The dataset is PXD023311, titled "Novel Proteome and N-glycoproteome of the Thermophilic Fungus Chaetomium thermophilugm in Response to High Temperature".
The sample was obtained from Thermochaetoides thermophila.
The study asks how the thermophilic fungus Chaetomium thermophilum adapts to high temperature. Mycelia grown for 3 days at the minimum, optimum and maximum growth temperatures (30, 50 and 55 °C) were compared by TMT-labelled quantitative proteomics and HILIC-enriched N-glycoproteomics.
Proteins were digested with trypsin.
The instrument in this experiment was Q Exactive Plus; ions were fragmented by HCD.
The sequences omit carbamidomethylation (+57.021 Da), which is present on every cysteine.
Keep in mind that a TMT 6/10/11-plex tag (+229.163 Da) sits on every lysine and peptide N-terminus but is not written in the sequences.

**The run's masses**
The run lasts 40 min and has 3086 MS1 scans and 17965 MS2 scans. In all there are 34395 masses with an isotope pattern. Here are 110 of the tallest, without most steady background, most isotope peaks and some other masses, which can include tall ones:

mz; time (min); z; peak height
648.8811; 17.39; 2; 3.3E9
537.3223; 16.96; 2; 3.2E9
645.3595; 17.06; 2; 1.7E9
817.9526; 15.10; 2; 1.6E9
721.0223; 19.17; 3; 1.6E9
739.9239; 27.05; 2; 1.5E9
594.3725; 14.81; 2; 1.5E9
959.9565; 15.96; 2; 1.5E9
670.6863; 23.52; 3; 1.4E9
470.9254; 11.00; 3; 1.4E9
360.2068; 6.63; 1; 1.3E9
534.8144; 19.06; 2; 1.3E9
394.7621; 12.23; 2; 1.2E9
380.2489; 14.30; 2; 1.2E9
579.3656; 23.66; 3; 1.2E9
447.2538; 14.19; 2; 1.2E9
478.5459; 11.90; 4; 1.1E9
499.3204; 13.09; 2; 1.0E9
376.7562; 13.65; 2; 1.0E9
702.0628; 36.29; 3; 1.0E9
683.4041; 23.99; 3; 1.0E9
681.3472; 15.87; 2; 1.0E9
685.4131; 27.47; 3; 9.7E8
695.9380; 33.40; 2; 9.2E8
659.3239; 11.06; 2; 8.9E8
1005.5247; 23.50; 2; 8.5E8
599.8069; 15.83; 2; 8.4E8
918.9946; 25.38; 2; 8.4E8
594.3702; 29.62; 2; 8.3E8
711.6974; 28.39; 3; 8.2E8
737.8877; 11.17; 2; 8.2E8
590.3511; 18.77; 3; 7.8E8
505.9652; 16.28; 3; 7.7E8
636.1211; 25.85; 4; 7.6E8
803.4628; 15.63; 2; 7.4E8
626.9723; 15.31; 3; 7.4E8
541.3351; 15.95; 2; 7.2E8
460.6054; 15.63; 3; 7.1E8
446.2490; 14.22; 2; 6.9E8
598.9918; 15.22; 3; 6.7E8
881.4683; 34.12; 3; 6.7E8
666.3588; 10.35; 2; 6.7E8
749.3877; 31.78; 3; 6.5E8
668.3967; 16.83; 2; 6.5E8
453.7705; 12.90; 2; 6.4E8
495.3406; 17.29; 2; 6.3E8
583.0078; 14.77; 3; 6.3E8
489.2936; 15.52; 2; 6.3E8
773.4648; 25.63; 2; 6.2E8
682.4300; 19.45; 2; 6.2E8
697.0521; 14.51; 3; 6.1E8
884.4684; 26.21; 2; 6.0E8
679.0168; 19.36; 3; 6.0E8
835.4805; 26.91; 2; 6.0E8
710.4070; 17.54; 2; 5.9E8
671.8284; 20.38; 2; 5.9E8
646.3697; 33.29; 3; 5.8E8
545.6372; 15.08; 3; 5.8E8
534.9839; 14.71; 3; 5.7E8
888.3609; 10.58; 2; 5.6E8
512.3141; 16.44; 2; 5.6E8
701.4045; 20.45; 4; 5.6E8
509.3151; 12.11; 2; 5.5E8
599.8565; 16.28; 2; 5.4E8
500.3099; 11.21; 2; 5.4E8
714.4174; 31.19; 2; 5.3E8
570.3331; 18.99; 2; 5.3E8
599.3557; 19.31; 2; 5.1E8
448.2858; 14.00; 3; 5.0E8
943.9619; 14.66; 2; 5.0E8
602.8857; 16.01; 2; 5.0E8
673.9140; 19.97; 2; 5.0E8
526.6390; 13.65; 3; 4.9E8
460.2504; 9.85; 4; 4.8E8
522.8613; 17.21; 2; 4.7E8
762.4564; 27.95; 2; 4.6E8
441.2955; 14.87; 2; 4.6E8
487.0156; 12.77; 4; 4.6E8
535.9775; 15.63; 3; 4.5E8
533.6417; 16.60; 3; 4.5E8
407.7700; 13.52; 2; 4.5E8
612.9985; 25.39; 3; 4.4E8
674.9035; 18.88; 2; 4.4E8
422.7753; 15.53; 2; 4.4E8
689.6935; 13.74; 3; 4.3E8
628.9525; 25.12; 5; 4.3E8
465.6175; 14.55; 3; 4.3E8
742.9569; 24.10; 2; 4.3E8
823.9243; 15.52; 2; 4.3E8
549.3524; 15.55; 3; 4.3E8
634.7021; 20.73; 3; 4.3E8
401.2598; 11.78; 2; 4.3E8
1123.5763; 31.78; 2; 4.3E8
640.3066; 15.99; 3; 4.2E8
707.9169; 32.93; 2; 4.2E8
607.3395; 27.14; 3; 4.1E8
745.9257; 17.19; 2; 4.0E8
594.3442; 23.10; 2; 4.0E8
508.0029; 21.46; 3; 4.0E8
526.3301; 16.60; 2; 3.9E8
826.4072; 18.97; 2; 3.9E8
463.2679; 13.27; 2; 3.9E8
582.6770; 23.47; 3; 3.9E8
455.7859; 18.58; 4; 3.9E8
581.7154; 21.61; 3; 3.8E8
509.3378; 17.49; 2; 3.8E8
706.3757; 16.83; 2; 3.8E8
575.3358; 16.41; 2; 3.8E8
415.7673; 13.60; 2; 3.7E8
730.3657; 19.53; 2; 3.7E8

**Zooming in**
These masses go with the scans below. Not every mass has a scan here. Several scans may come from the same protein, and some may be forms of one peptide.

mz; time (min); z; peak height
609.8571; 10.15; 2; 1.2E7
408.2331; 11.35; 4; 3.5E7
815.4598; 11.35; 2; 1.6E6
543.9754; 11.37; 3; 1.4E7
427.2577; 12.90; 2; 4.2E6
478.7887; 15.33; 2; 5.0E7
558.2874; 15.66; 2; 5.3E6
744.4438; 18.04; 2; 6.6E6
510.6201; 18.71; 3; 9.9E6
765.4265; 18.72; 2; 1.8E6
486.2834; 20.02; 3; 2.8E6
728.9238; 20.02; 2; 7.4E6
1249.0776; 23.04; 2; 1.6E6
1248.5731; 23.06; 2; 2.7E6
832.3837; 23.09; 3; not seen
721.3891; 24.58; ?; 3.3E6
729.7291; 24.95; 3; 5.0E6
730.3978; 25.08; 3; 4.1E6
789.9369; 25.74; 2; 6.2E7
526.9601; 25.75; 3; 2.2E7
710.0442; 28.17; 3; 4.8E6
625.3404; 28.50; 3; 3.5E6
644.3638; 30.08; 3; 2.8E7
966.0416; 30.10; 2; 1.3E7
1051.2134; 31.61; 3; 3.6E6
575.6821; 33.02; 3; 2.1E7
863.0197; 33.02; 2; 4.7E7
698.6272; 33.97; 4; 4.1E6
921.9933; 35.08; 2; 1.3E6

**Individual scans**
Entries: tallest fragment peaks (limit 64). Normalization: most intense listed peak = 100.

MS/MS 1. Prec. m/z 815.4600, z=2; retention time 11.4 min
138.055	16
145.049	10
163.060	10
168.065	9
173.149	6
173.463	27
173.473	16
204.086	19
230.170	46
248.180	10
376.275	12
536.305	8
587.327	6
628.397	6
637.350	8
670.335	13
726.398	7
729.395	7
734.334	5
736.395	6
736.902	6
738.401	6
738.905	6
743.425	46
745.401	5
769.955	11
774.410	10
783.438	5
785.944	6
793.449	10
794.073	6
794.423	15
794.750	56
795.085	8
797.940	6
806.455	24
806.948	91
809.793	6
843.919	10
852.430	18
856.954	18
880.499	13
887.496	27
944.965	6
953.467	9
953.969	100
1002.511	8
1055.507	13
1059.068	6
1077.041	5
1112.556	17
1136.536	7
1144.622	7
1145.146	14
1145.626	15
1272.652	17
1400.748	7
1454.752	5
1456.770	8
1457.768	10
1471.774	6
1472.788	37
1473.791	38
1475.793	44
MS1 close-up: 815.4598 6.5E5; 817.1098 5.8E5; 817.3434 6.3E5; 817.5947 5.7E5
Proposed sequence: LREDLHTCK
Assignment confidence: 0.99
Also possible: none
Peaks accounted for:
mz,ion
230.170,tag ion
376.275,y1
536.305,y2
628.397,b3
637.350,y3
726.398,b4-NH3
743.425,b4
774.410,y4
806.455,prec-H2O^2
806.948,prec-NH3^2
887.496,y5
1002.511,y6

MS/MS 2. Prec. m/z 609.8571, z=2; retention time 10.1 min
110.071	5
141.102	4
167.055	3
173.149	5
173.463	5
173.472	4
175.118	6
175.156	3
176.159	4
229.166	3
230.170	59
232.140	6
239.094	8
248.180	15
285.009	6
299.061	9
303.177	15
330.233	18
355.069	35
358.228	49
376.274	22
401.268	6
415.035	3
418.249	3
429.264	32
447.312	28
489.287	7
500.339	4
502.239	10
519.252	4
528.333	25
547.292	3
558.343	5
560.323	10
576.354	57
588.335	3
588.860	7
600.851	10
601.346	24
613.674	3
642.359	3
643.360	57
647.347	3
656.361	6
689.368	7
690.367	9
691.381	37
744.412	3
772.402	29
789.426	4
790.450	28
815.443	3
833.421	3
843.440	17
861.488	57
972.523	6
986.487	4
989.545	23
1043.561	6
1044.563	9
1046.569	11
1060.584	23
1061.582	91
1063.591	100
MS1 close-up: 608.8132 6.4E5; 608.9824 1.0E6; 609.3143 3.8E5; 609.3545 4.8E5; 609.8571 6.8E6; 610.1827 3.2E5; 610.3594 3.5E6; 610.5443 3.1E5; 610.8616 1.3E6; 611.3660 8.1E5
Proposed sequence: QAVDEAK
Assignment confidence: 0.99
Also possible: none
Peaks accounted for:
mz,ion
230.170,tag ion
330.233,a1
358.228,b1
376.274,y1
401.268,a2
429.264,b2
447.312,y2
500.339,a3
528.333,b3
558.343,y3-H2O
576.354,y3
600.851,prec-H2O^2
601.346,prec-NH3^2
643.360,b4
691.381,y4
744.412,a5
772.402,b5
790.450,y5
815.443,a6
843.440,b6
861.488,y6

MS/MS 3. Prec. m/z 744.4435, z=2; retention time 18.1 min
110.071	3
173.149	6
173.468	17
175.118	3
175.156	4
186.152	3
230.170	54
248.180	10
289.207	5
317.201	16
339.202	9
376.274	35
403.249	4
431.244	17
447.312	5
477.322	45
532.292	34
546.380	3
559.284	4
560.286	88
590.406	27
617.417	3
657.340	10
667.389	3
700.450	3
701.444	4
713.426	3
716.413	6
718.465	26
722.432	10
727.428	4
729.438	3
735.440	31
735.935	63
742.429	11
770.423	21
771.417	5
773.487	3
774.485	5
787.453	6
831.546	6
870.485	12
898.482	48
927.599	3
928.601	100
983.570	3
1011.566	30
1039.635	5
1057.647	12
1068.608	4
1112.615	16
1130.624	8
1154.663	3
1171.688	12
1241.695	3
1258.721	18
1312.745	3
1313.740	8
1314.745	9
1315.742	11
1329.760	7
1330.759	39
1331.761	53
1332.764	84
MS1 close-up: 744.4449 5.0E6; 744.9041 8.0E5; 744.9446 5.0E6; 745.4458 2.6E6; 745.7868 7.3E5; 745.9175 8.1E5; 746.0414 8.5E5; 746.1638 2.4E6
Proposed sequence: SNEPLQITK
Assignment confidence: 0.99
Also possible: none
Peaks accounted for:
mz,ion
230.170,tag ion
289.207,a1
317.201,b1
339.202,int(PLQ)
376.274,y1
403.249,a2
431.244,b2
477.322,y2
532.292,a3
560.286,b3
590.406,y3
657.340,b4
700.450,y4-H2O
701.444,y4-NH3
718.465,y4
735.440,prec-H2O^2
735.935,prec-NH3^2
742.429,a5
770.423,b5
831.546,y5
870.485,a6
898.482,b6
928.601,y6
983.570,a7
1011.566,b7
1039.635,y7-H2O
1057.647,y7
1112.615,b8
1154.663,y8-NH3
1171.688,y8

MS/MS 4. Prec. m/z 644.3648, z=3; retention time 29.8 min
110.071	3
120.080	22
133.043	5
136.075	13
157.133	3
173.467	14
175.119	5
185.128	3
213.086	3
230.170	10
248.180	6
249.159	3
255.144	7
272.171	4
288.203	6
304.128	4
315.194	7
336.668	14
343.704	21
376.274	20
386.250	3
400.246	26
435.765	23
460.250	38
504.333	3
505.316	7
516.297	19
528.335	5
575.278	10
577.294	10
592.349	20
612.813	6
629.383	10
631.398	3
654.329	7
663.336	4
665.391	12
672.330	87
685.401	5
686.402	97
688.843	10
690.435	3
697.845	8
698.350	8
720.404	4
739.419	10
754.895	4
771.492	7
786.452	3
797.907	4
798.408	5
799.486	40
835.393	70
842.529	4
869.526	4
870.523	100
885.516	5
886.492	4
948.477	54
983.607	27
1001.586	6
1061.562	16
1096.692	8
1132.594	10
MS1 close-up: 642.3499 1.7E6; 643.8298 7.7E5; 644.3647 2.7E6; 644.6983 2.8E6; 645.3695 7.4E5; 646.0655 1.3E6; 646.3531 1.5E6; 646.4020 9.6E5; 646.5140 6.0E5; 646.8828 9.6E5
Proposed sequence: ASQLGLAILYPDTSPR
Assignment confidence: 0.99
Also possible: none
Peaks accounted for:
mz,ion
136.075,imm Y
157.133,int(LA-CO)
175.119,y1
185.128,int(LA)
213.086,int(PD)
230.170,tag ion
255.144,y2-NH3
272.171,y2
336.668,y6^2
460.250,y4
516.297,b3
575.278,y5
629.383,b4
672.330,y6
686.402,b5
771.492,a6
799.486,b6
835.393,y7
842.529,a7
870.523,b7
948.477,y8
983.607,b8
1061.562,y9
1096.692,b9
1132.594,y10

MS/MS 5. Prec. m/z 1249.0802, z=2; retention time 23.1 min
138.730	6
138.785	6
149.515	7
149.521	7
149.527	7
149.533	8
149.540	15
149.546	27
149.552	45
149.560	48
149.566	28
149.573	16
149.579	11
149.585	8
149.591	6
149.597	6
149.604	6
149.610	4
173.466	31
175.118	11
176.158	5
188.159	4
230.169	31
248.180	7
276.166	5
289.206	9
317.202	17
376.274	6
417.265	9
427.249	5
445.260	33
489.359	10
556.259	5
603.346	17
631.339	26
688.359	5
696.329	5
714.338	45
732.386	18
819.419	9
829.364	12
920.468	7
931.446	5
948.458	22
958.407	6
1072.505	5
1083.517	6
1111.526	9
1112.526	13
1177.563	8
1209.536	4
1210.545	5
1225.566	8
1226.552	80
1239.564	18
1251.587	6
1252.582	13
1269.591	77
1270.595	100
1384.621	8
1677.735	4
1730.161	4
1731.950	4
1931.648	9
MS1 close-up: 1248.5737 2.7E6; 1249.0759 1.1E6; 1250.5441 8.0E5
Proposed sequence: SQWTSEYDPTIEDSYSTTR isolated at M+2
Assignment confidence: 0.99
Also possible: none
Peaks accounted for:
mz,ion
175.118,y1
230.169,tag ion
276.166,y2
289.206,a1
317.202,b1
417.265,a2
427.249,b2-H2O
445.260,b2
556.259,int(PTIED)
603.346,a3
631.339,b3
696.329,y6-H2O
714.338,y6
732.386,b4
819.419,b5
829.364,y7
920.468,a6
948.458,b6
958.407,y8
1111.526,b7
1112.526,b7 isotope
1226.552,b8
1239.564,prec-NH3^2
1251.587,y11-H2O
1252.582,y11-H2O isotope
1269.591,y11
1270.595,y11 isotope
1384.621,y12

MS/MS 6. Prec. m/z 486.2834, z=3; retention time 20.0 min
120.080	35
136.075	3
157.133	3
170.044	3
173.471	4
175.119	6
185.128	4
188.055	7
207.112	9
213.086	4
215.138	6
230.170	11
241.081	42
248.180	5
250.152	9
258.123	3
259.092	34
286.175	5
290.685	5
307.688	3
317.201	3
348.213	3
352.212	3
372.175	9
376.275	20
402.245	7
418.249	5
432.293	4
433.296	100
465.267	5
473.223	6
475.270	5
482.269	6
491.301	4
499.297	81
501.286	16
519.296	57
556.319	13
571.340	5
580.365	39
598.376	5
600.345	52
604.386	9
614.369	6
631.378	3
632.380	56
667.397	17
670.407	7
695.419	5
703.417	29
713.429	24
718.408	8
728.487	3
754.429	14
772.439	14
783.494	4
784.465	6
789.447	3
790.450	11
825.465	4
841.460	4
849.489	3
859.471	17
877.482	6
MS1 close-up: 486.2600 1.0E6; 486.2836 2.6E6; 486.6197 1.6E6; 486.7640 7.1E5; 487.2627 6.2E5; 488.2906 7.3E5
Proposed sequence: STTIASSFGK
Assignment confidence: 0.99
Also possible: none
Peaks accounted for:
mz,ion
120.080,imm F
157.133,int(IA-CO)
185.128,int(IA)
215.138,int(TI)
230.170,tag ion
286.175,int(TIA)
290.685,y3^2
317.201,b1
376.275,y1
418.249,b2
433.296,y2
491.301,a3
501.286,b3-H2O
519.296,b3
580.365,y3
604.386,a4
614.369,b4-H2O
632.380,b4
667.397,y4
703.417,b5
754.429,y5
772.439,b6-H2O
790.450,b6
825.465,y6
849.489,a7
859.471,b7-H2O
877.482,b7

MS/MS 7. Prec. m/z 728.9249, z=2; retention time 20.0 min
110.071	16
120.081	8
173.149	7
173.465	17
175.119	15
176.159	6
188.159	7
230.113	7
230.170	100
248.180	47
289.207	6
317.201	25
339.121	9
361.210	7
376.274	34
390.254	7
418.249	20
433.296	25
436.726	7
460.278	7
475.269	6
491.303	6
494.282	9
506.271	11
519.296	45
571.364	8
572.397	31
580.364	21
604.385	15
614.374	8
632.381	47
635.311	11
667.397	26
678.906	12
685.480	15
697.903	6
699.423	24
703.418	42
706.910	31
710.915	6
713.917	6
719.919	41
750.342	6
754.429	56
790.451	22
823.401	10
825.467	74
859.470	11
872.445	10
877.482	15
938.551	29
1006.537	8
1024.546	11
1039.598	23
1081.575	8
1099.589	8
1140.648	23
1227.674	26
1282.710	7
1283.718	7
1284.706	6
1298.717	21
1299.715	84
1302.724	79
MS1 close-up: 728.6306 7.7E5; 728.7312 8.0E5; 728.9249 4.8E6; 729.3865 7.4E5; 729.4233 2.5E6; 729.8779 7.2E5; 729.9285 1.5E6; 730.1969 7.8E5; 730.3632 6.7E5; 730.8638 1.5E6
The same neutral mass as scan 6, in a different charge state and at about the same time. The peaks in common include that scan's b6, b7, y1, y2, y3, y4, y5 and y6.
Proposed sequence: STTIASSFGK
Assignment confidence: 0.99
Also possible: none
Peaks accounted for:
mz,ion
120.081,imm F
230.170,tag ion
289.207,a1
317.201,b1
376.274,y1
390.254,a2
418.249,b2
433.296,y2
491.303,a3
519.296,b3
580.364,y3
604.385,a4
614.374,b4-H2O
632.381,b4
667.397,y4
703.418,b5
719.919,prec-H2O^2
754.429,y5
790.451,b6
825.467,y6
859.470,b7-H2O
877.482,b7
938.551,y7
1006.537,b8-H2O
1024.546,b8
1039.598,y8
1081.575,b9
1140.648,y9

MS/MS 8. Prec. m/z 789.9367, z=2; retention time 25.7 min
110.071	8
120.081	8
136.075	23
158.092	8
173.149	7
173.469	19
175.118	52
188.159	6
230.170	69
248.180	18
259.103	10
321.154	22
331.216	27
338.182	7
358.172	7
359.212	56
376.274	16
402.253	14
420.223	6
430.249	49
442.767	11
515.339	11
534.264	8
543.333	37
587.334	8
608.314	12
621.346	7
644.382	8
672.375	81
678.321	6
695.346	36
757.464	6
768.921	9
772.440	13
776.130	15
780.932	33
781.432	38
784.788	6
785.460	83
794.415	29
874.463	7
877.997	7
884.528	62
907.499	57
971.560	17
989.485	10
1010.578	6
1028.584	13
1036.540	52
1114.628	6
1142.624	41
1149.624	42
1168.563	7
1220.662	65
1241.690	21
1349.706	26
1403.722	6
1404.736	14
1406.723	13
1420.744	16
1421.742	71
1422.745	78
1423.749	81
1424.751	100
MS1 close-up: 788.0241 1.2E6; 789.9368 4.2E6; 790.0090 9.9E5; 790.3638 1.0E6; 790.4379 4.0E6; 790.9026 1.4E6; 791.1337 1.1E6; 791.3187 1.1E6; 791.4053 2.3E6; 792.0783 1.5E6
Proposed sequence: EALELVSGNVYR
Assignment confidence: 0.99
Also possible: none
Peaks accounted for:
mz,ion
136.075,imm Y
158.092,y1-NH3
175.118,y1
230.170,tag ion
259.103,int(SGN)
321.154,y2-NH3
331.216,a1
338.182,y2
358.172,int(VSGN)
359.212,b1
402.253,a2
420.223,y3-NH3
430.249,b2
515.339,a3
534.264,y4-NH3
543.333,b3
608.314,y5
644.382,a4
672.375,b4
678.321,y6-NH3
695.346,y6
757.464,a5
780.932,prec-H2O^2
781.432,prec-H2O^2 isotope
785.460,b5
794.415,y7
884.528,b6
907.499,y8
971.560,b7
1010.578,b8-H2O
1028.584,b8
1036.540,y9
1114.628,a9
1142.624,b9
1149.624,y10
1220.662,y11
1241.690,b10

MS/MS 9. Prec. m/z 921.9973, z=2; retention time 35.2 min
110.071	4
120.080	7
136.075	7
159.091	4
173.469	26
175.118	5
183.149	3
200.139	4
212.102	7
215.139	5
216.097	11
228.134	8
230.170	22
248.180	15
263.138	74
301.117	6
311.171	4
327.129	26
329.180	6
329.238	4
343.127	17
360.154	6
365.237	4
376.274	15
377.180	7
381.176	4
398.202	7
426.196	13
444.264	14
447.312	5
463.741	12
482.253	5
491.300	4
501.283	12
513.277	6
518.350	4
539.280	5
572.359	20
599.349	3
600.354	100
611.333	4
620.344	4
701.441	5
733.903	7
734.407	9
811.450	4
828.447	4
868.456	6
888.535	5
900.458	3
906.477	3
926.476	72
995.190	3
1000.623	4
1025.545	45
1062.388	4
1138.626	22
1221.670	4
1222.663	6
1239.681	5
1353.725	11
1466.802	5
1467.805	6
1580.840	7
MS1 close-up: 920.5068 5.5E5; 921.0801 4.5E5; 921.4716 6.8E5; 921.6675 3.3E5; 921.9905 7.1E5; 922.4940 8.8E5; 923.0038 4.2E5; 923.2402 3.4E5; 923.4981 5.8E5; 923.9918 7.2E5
Proposed sequence: not identified

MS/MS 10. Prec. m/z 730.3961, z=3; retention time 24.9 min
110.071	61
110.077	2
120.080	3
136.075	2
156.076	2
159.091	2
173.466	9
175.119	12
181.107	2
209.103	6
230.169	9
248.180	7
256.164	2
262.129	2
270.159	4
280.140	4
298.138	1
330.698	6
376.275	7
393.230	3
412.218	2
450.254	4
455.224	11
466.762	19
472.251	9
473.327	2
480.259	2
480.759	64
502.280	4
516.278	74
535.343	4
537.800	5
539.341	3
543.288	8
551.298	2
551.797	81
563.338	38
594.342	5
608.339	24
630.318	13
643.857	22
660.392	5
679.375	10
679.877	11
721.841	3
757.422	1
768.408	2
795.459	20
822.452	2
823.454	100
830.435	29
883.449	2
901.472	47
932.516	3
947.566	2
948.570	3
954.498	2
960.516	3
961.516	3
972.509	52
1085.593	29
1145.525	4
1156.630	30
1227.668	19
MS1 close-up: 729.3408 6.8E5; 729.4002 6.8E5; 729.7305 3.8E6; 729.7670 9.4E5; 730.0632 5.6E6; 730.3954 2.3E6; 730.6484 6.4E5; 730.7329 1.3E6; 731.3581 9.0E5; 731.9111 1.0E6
Proposed sequence: YGLPYHAALAAVTSAPAER isolated at M+2
Assignment confidence: 0.99
Also possible: none
Peaks accounted for:
mz,ion
110.071,imm H
136.075,imm Y
175.119,y1
181.107,int(HA-CO)
209.103,int(HA)
230.169,tag ion
256.164,int(AAL)
280.140,int(HAA)
298.138,int(PAE)
393.230,b1
450.254,b2
455.224,y4-NH3
472.251,y4
480.759,b6^2
516.278,b7^2
535.343,a3
543.288,y5
551.797,b8^2
563.338,b3
608.339,b9^2
630.318,y6
643.857,b10^2
660.392,b4
679.375,b11^2
679.877,b11^2 isotope
795.459,a5
823.454,b5
830.435,y8
901.472,y9
932.516,a6
954.498,y10-H2O
960.516,b6
961.516,b6 isotope
972.509,y10
1085.593,y11
1156.630,y12
1227.668,y13

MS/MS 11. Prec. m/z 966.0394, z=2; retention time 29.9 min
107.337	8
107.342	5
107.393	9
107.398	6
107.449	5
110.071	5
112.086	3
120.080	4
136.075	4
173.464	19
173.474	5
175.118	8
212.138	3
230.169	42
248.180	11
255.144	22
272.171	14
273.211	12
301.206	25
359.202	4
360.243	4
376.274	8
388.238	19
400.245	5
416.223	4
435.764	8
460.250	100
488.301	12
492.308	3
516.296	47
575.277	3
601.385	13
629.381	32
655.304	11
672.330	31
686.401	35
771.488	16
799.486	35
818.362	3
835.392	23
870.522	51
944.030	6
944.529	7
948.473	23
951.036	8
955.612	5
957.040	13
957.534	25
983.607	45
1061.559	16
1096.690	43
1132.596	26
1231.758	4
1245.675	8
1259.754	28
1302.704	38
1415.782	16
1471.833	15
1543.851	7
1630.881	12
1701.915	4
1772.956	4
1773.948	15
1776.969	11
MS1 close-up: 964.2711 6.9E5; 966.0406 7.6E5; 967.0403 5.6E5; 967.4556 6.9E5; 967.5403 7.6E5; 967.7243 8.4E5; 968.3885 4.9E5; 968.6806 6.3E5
The same neutral mass as scan 4, in a different charge state and at about the same time. The peaks in common include scan 4's y2, y4, y5, y6, y7, y8, y9 and y10.
Proposed sequence: ASQLGLAILYPDTSPR
Assignment confidence: 0.99
Also possible: none
Peaks accounted for:
mz,ion
112.086,imm R-NH3
136.075,imm Y
175.118,y1
230.169,tag ion
255.144,y2-NH3
272.171,y2
273.211,a1
301.206,b1
359.202,y3
360.243,a2
388.238,b2
460.250,y4
488.301,a3
516.296,b3
575.277,y5
601.385,a4
629.381,b4
655.304,y6-NH3
672.330,y6
686.401,b5
771.488,a6
799.486,b6
818.362,y7-NH3
835.392,y7
870.522,b7
948.473,y8
955.612,a8
957.040,prec-H2O^2
957.534,prec-NH3^2
983.607,b8
1061.559,y9
1096.690,b9
1132.596,y10
1231.758,a10
1245.675,y11
1259.754,b10
1302.704,y12
1415.782,y13
1471.833,b12
1543.851,y14
1630.881,y15

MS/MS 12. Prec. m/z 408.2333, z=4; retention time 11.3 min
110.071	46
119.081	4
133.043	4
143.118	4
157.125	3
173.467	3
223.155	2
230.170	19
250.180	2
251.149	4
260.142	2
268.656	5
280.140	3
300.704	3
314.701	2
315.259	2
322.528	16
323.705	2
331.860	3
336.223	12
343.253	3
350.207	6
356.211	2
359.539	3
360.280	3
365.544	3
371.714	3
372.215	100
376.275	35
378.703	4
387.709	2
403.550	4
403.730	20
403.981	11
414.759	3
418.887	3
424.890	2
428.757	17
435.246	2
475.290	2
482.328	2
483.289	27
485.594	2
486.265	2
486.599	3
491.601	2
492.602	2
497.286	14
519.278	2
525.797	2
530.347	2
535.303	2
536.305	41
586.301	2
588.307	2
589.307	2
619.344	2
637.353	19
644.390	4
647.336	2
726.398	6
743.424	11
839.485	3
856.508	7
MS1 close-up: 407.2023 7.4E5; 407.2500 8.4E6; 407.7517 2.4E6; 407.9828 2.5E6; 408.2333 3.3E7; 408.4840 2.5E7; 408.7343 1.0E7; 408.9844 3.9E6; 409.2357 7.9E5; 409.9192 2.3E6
The same neutral mass as scan 1, at another charge and at about the same time. The peaks in common include that scan's b4, y1, y2 and y3.
Proposed sequence: LREDLHTCK
Assignment confidence: 0.99
Also possible: none
Peaks accounted for:
mz,ion
110.071,imm H
133.043,imm C(cam)
223.155,int(LH-CO)
230.170,tag ion
250.180,b2^2
251.149,int(LH)
260.142,y2-NH3^2
268.656,y2^2
314.701,b3^2
315.259,a1
331.860,b6^3
343.253,b1
365.544,b7^3
372.215,b4^2
376.275,y1
378.703,y4-H2O^2
387.709,y4^2
403.730,prec-H2O^4
403.981,prec-NH3^4
418.887,b8^3
428.757,b5^2
435.246,y5-H2O^2
482.328,b2-NH3
497.286,b6^2
519.278,y2-NH3
536.305,y2
619.344,y3-H2O
637.353,y3
726.398,b4-NH3
743.424,b4
839.485,b5-NH3
856.508,b5

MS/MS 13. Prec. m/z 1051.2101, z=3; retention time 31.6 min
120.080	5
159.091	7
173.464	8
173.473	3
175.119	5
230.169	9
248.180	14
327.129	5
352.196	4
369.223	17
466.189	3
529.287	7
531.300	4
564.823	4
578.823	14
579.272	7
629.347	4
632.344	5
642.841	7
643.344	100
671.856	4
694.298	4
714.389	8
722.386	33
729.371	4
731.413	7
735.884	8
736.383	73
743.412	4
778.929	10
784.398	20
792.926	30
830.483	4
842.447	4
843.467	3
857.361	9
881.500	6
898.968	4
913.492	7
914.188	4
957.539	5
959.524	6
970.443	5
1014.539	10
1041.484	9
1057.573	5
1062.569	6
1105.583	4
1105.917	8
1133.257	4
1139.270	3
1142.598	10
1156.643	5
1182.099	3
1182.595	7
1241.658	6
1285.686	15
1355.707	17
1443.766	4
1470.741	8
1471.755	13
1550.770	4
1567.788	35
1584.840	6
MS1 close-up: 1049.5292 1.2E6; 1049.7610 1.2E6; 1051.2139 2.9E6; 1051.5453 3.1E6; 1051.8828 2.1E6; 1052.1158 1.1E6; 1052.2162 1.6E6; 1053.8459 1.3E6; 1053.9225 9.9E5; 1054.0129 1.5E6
Proposed sequence: unknown

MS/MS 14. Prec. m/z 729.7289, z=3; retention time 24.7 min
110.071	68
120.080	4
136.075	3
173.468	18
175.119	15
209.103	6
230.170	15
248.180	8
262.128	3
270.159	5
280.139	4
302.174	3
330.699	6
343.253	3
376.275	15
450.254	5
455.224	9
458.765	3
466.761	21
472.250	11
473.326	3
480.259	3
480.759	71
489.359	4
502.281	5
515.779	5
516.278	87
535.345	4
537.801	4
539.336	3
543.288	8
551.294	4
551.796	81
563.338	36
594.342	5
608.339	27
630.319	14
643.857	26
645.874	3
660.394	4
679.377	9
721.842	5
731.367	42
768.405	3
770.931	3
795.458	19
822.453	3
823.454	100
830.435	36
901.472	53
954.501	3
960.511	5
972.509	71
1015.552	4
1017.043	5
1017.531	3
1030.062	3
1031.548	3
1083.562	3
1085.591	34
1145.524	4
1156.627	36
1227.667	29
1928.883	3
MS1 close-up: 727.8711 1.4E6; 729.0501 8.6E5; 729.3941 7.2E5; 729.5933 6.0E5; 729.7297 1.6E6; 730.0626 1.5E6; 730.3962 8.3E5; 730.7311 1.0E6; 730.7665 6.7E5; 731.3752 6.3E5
Proposed sequence: YGLPYHAALAAVTSAPAER
Assignment confidence: 0.99
Also possible: none
Peaks accounted for:
mz,ion
110.071,imm H
136.075,imm Y
175.119,y1
209.103,int(HA)
230.170,tag ion
280.139,int(HAA)
450.254,b2
455.224,y4-NH3
472.250,y4
480.759,b6^2
516.278,b7^2
535.345,a3
543.288,y5
551.796,b8^2
563.338,b3
608.339,b9^2
630.319,y6
643.857,b10^2
660.394,b4
679.377,b11^2
731.367,y7
795.458,a5
823.454,b5
830.435,y8
901.472,y9
954.501,y10-H2O
960.511,b6
972.509,y10
1031.548,b7
1085.591,y11
1156.627,y12
1227.667,y13

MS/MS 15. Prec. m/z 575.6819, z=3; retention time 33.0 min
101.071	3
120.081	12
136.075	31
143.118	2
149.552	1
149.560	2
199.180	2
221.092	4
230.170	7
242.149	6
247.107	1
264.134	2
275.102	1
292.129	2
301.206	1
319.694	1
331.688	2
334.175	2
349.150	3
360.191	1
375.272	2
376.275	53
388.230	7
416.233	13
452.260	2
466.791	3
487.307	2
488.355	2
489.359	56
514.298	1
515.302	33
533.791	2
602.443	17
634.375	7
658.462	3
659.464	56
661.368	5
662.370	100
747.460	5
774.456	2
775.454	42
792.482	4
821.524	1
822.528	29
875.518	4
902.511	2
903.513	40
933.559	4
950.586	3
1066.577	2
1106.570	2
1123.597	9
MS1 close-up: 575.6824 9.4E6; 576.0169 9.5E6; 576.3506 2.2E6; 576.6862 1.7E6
Proposed sequence: ADVFLQYGLIK
Assignment confidence: 0.99
Also possible: none
Peaks accounted for:
mz,ion
101.071,imm Q
120.081,imm F
136.075,imm Y
221.092,int(YG)
230.170,tag ion
242.149,int(LQ)
264.134,int(QY-CO)
292.129,int(QY)
301.206,b1
334.175,int(YGL)
349.150,int(QYG)
376.275,y1
416.233,b2
487.307,a3
489.359,y2
515.302,b3
602.443,y3
634.375,a4
659.464,y4
662.370,b4
747.460,a5
775.454,b5
822.528,y5
875.518,a6
903.513,b6
933.559,y6-NH3
950.586,y6
1066.577,b7
1106.570,b8-NH3
1123.597,b8

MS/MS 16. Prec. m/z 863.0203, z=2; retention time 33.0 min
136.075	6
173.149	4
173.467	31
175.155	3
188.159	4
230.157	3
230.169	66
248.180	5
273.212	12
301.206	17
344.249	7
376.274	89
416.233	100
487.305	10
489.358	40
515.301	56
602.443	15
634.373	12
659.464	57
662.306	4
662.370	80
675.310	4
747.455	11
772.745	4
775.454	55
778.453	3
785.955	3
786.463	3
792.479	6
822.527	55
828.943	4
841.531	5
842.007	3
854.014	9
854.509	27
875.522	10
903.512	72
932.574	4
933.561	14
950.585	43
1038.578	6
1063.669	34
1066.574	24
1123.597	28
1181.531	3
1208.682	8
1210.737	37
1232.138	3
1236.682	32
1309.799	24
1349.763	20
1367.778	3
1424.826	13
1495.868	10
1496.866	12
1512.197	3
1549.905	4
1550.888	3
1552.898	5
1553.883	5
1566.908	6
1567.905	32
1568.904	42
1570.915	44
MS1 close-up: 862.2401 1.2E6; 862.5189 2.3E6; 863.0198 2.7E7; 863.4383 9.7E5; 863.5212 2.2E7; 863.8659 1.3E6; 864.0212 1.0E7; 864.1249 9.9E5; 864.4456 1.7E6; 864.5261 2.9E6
The same neutral mass as scan 15, at another charge and at about the same time. Recurring here: that scan's b7, b8, y1, y2, y3, y4, y5 and y6.
Proposed sequence: ADVFLQYGLIK
Assignment confidence: 0.99
Also possible: none
Peaks accounted for:
mz,ion
136.075,imm Y
230.169,tag ion
273.212,a1
301.206,b1
376.274,y1
416.233,b2
487.305,a3
489.358,y2
515.301,b3
602.443,y3
634.373,a4
659.464,y4
662.370,b4
747.455,a5
775.454,b5
822.527,y5
854.014,prec-H2O^2
854.509,prec-NH3^2
875.522,a6
903.512,b6
933.561,y6-NH3
950.585,y6
1038.578,a7
1063.669,y7
1066.574,b7
1123.597,b8
1208.682,a9
1210.737,y8
1236.682,b9
1309.799,y9
1349.763,b10
1424.826,y10

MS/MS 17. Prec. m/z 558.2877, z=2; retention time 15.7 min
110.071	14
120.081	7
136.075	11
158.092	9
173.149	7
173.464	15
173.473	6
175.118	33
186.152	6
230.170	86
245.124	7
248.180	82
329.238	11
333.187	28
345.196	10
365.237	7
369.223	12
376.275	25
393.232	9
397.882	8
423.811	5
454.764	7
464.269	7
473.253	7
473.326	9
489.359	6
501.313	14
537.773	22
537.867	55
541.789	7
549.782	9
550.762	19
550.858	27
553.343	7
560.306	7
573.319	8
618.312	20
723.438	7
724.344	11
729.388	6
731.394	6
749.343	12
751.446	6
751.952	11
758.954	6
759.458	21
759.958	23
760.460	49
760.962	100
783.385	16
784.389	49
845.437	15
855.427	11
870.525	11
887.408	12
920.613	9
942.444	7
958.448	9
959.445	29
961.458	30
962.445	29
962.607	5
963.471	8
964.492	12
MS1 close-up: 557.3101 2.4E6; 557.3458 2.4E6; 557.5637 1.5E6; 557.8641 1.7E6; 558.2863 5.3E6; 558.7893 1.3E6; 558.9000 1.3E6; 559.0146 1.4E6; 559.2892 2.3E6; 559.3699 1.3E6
Proposed sequence: YAFGDASR
Assignment confidence: 0.90
Also possible: none
Peaks accounted for:
mz,ion
120.081,imm F
136.075,imm Y
158.092,y1-NH3
175.118,y1
230.170,tag ion
245.124,y2-NH3
333.187,y3
365.237,a1
393.232,b1
464.269,b2
783.385,b5

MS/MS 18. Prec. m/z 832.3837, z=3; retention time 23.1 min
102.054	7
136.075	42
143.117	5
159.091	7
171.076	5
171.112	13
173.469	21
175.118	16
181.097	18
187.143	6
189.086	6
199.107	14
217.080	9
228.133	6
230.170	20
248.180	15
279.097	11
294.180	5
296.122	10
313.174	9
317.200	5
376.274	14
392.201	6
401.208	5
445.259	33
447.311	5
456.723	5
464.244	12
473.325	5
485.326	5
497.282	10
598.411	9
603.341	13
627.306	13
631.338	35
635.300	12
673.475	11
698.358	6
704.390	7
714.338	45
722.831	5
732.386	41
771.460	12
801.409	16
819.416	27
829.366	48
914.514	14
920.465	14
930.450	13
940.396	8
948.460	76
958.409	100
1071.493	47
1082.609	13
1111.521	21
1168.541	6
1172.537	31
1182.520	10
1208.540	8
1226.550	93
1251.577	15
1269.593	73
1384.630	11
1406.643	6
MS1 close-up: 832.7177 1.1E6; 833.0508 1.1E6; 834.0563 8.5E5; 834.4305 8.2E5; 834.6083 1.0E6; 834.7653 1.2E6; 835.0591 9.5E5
Proposed sequence: SQWTSEYDPTIEDSYSTTR
Assignment confidence: 0.99
Also possible: none
Peaks accounted for:
mz,ion
102.054,imm E
136.075,imm Y
159.091,imm W
171.076,int(TS-H2O)
171.112,int(PT-CO)
175.118,y1
181.097,int(PT-H2O)
189.086,int(TS)
199.107,int(PT)
217.080,int(SE)
230.170,tag ion
279.097,int(YD)
317.200,b1
445.259,b2
464.244,y4
603.341,a3
627.306,y5
631.338,b3
635.300,y11^2
704.390,a4
714.338,y6
732.386,b4
801.409,b5-H2O
819.416,b5
829.366,y7
920.465,a6
930.450,b6-H2O
940.396,y8-H2O
948.460,b6
958.409,y8
1071.493,y9
1111.521,b7
1172.537,y10
1208.540,b8-H2O
1226.550,b8
1251.577,y11-H2O
1269.593,y11
1384.630,y12
1406.643,b10-H2O

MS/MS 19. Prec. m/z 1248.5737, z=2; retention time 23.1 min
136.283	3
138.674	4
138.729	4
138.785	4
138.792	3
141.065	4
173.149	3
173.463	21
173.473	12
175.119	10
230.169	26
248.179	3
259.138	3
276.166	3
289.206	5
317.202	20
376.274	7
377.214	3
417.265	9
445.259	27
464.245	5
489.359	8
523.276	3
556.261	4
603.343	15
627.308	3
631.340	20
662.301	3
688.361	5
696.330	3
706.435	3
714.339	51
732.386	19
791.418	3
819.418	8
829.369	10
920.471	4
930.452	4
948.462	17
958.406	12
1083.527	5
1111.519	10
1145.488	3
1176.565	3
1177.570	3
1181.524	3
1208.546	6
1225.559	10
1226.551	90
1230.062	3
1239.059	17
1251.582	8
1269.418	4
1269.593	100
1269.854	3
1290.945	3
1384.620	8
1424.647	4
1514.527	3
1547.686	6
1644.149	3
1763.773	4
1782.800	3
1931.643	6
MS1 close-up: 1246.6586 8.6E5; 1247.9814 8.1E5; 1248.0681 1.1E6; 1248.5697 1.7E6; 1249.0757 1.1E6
Proposed sequence: SQWTSEYDPTIEDSYSTTR isolated at M+1
Assignment confidence: 0.99
Also possible: none
Peaks accounted for:
mz,ion
175.119,y1
230.169,tag ion
259.138,y2-NH3
276.166,y2
289.206,a1
317.202,b1
377.214,y3
417.265,a2
445.259,b2
464.245,y4
556.261,int(PTIED)
603.343,a3
627.308,y5
631.340,b3
696.330,y6-H2O
714.339,y6
732.386,b4
791.418,a5
819.418,b5
829.369,y7
920.471,a6
930.452,b6-H2O
948.462,b6
958.406,y8
1083.527,a7
1111.519,b7
1208.546,b8-H2O
1226.551,b8
1239.059,prec-H2O^2
1251.582,y11-H2O
1269.593,y11
1384.620,y12
1424.647,b10
1547.686,y13
1763.773,y15

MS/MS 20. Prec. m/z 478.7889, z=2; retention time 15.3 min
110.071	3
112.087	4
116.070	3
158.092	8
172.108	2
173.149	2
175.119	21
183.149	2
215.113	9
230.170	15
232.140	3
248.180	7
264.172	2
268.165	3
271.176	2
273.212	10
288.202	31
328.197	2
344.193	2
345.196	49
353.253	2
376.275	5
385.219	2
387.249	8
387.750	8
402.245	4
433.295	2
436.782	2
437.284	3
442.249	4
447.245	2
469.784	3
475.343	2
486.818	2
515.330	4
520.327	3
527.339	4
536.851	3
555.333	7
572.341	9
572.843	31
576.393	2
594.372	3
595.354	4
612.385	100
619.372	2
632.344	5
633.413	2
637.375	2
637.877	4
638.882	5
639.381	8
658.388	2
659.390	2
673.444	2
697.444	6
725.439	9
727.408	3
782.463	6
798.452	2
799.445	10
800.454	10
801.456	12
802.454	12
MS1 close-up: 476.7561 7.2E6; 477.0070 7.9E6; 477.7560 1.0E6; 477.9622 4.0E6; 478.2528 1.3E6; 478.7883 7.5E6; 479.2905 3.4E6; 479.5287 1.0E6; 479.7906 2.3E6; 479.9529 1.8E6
Proposed sequence: DPIGIGR
Assignment confidence: 0.98
Also possible: none
Peaks accounted for:
mz,ion
112.087,imm R-NH3
158.092,y1-NH3
175.119,y1
215.113,y2-NH3
230.170,tag ion
232.140,y2
268.165,int(PIG)
328.197,y3-NH3
345.196,b1
385.219,y4-NH3
402.245,y4
442.249,b2
469.784,prec-H2O^2
515.330,y5
527.339,a3
555.333,b3
595.354,y6-NH3
612.385,y6
697.444,a5
725.439,b5
782.463,b6

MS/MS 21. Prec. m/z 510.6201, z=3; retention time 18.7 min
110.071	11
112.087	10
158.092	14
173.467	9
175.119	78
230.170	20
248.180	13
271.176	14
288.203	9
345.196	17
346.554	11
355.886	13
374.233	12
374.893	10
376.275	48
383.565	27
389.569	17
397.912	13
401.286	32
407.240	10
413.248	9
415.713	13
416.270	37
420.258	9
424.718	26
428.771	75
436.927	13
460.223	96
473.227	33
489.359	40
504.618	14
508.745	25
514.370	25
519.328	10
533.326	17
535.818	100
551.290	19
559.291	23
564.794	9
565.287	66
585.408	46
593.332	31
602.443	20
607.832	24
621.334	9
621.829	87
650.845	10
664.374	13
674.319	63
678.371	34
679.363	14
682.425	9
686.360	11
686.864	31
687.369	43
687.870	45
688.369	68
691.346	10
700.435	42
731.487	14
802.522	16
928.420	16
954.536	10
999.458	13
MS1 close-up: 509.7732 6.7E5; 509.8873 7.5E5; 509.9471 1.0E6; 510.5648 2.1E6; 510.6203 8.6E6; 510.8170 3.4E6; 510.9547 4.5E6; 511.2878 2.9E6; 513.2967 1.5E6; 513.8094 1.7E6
Proposed sequence: DDVDRDAILLR
Assignment confidence: 0.99
Also possible: none
Peaks accounted for:
mz,ion
112.087,imm R-NH3
158.092,y1-NH3
175.119,y1
230.170,tag ion
271.176,y2-NH3
288.203,y2
345.196,b1
401.286,y3
415.713,b5^2
420.258,y7-NH3^2
428.771,y7^2
460.223,b2
473.227,b6^2
504.618,prec-H2O^3
508.745,b7^2
514.370,y4
535.818,y9^2
559.291,b3
565.287,b8^2
585.408,y5
593.332,y10^2
621.829,b9^2
674.319,b4
678.371,b10^2
682.425,y6-H2O
700.435,y6
928.420,b6-NH3
954.536,y8-NH3
999.458,b7-NH3

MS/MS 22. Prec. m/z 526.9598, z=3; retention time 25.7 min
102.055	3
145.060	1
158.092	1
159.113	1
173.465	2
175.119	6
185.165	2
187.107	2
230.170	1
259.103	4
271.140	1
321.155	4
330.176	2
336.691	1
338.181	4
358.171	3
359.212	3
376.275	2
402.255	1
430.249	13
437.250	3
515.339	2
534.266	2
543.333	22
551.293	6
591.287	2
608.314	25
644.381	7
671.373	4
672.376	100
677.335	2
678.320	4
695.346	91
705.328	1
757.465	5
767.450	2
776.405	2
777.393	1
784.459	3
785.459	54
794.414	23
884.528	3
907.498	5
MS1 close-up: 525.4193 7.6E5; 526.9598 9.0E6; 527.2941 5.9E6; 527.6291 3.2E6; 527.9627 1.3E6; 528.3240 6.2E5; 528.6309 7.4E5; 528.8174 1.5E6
The same neutral mass as scan 8, at another charge and at about the same time. Recurring here: scan 8's b5, b6, y1, y2, y5, y6, y7 and y8.
Proposed sequence: EALELVSGNVYR
Assignment confidence: 0.99
Also possible: none
Peaks accounted for:
mz,ion
102.055,imm E
145.060,int(SG)
158.092,y1-NH3
159.113,int(VS-CO)
175.119,y1
187.107,int(VS)
230.170,tag ion
259.103,int(SGN)
271.140,int(GNV)
321.155,y2-NH3
338.181,y2
358.171,int(VSGN)
359.212,b1
402.255,a2
430.249,b2
437.250,y3
515.339,a3
534.266,y4-NH3
543.333,b3
551.293,y4
591.287,y5-NH3
608.314,y5
644.381,a4
672.376,b4
677.335,y6-H2O
678.320,y6-NH3
695.346,y6
757.465,a5
767.450,b5-H2O
776.405,y7-H2O
777.393,y7-NH3
785.459,b5
794.414,y7
884.528,b6
907.498,y8

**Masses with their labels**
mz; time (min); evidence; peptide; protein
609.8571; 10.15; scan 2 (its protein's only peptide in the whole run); QAVDEAK; Mitochondrial import receptor subunit TOM20 (G0S6E4) (rests on one peptide)
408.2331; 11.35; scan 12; LREDLHTCK; Amidohydrolase-related domain-containing protein (G0S318)
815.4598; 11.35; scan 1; LREDLHTCK; Amidohydrolase-related domain-containing protein (G0S318)
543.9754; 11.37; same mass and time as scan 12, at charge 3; LREDLHTCK; Amidohydrolase-related domain-containing protein (G0S318)
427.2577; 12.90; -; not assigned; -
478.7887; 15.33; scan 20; DPIGIGR; Amidohydrolase-related domain-containing protein (G0S318)
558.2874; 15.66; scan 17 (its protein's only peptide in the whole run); YAFGDASR; Chloride channel protein (G0S6F2) (rests on one peptide)
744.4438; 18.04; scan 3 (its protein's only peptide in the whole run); SNEPLQITK; RNA helicase (G0S512) (rests on one peptide)
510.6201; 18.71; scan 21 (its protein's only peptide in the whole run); DDVDRDAILLR; ethanolamine kinase (G0S0G1) (rests on one peptide)
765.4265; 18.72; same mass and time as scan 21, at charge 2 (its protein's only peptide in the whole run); DDVDRDAILLR; ethanolamine kinase (G0S0G1) (rests on one peptide)
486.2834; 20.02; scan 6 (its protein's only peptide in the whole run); STTIASSFGK; Pantothenate kinase-like protein (G0S1P5) (rests on one peptide)
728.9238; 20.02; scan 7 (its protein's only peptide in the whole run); STTIASSFGK; Pantothenate kinase-like protein (G0S1P5) (rests on one peptide)
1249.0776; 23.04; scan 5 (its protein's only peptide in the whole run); SQWTSEYDPTIEDSYSTTR isolated at M+2; Uncharacterized protein (G0S2G8) (rests on one peptide)
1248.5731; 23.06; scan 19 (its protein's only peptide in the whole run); SQWTSEYDPTIEDSYSTTR isolated at M+1; Uncharacterized protein (G0S2G8) (rests on one peptide)
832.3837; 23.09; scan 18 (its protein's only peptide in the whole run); SQWTSEYDPTIEDSYSTTR; Uncharacterized protein (G0S2G8) (rests on one peptide)
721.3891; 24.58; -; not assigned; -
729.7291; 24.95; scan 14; YGLPYHAALAAVTSAPAER; Amidohydrolase-related domain-containing protein (G0S318)
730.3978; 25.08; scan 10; YGLPYHAALAAVTSAPAER isolated at M+2; Amidohydrolase-related domain-containing protein (G0S318)
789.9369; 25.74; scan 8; EALELVSGNVYR; Amidohydrolase-related domain-containing protein (G0S318)
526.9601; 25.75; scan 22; EALELVSGNVYR; Amidohydrolase-related domain-containing protein (G0S318)
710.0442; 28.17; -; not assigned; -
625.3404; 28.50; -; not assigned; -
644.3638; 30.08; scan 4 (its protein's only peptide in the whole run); ASQLGLAILYPDTSPR; S-formylglutathione hydrolase (G0SHI2) (rests on one peptide)
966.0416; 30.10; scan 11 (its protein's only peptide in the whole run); ASQLGLAILYPDTSPR; S-formylglutathione hydrolase (G0SHI2) (rests on one peptide)
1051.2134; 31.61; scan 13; not assigned; -
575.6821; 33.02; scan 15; ADVFLQYGLIK; Amidohydrolase-related domain-containing protein (G0S318)
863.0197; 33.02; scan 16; ADVFLQYGLIK; Amidohydrolase-related domain-containing protein (G0S318)
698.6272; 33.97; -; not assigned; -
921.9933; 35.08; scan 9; not assigned; -

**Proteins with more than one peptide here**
- Scans 1, 8, 10, 12, 14, 15, 16, 20 and 22: 5 peptides of Amidohydrolase-related domain-containing protein (CTHT_0019320, G0S318, Chaetomium thermophilum). These scans cover residues 84-92, 100-106, 151-161, 497-515 and 931-942 of its 984 residues.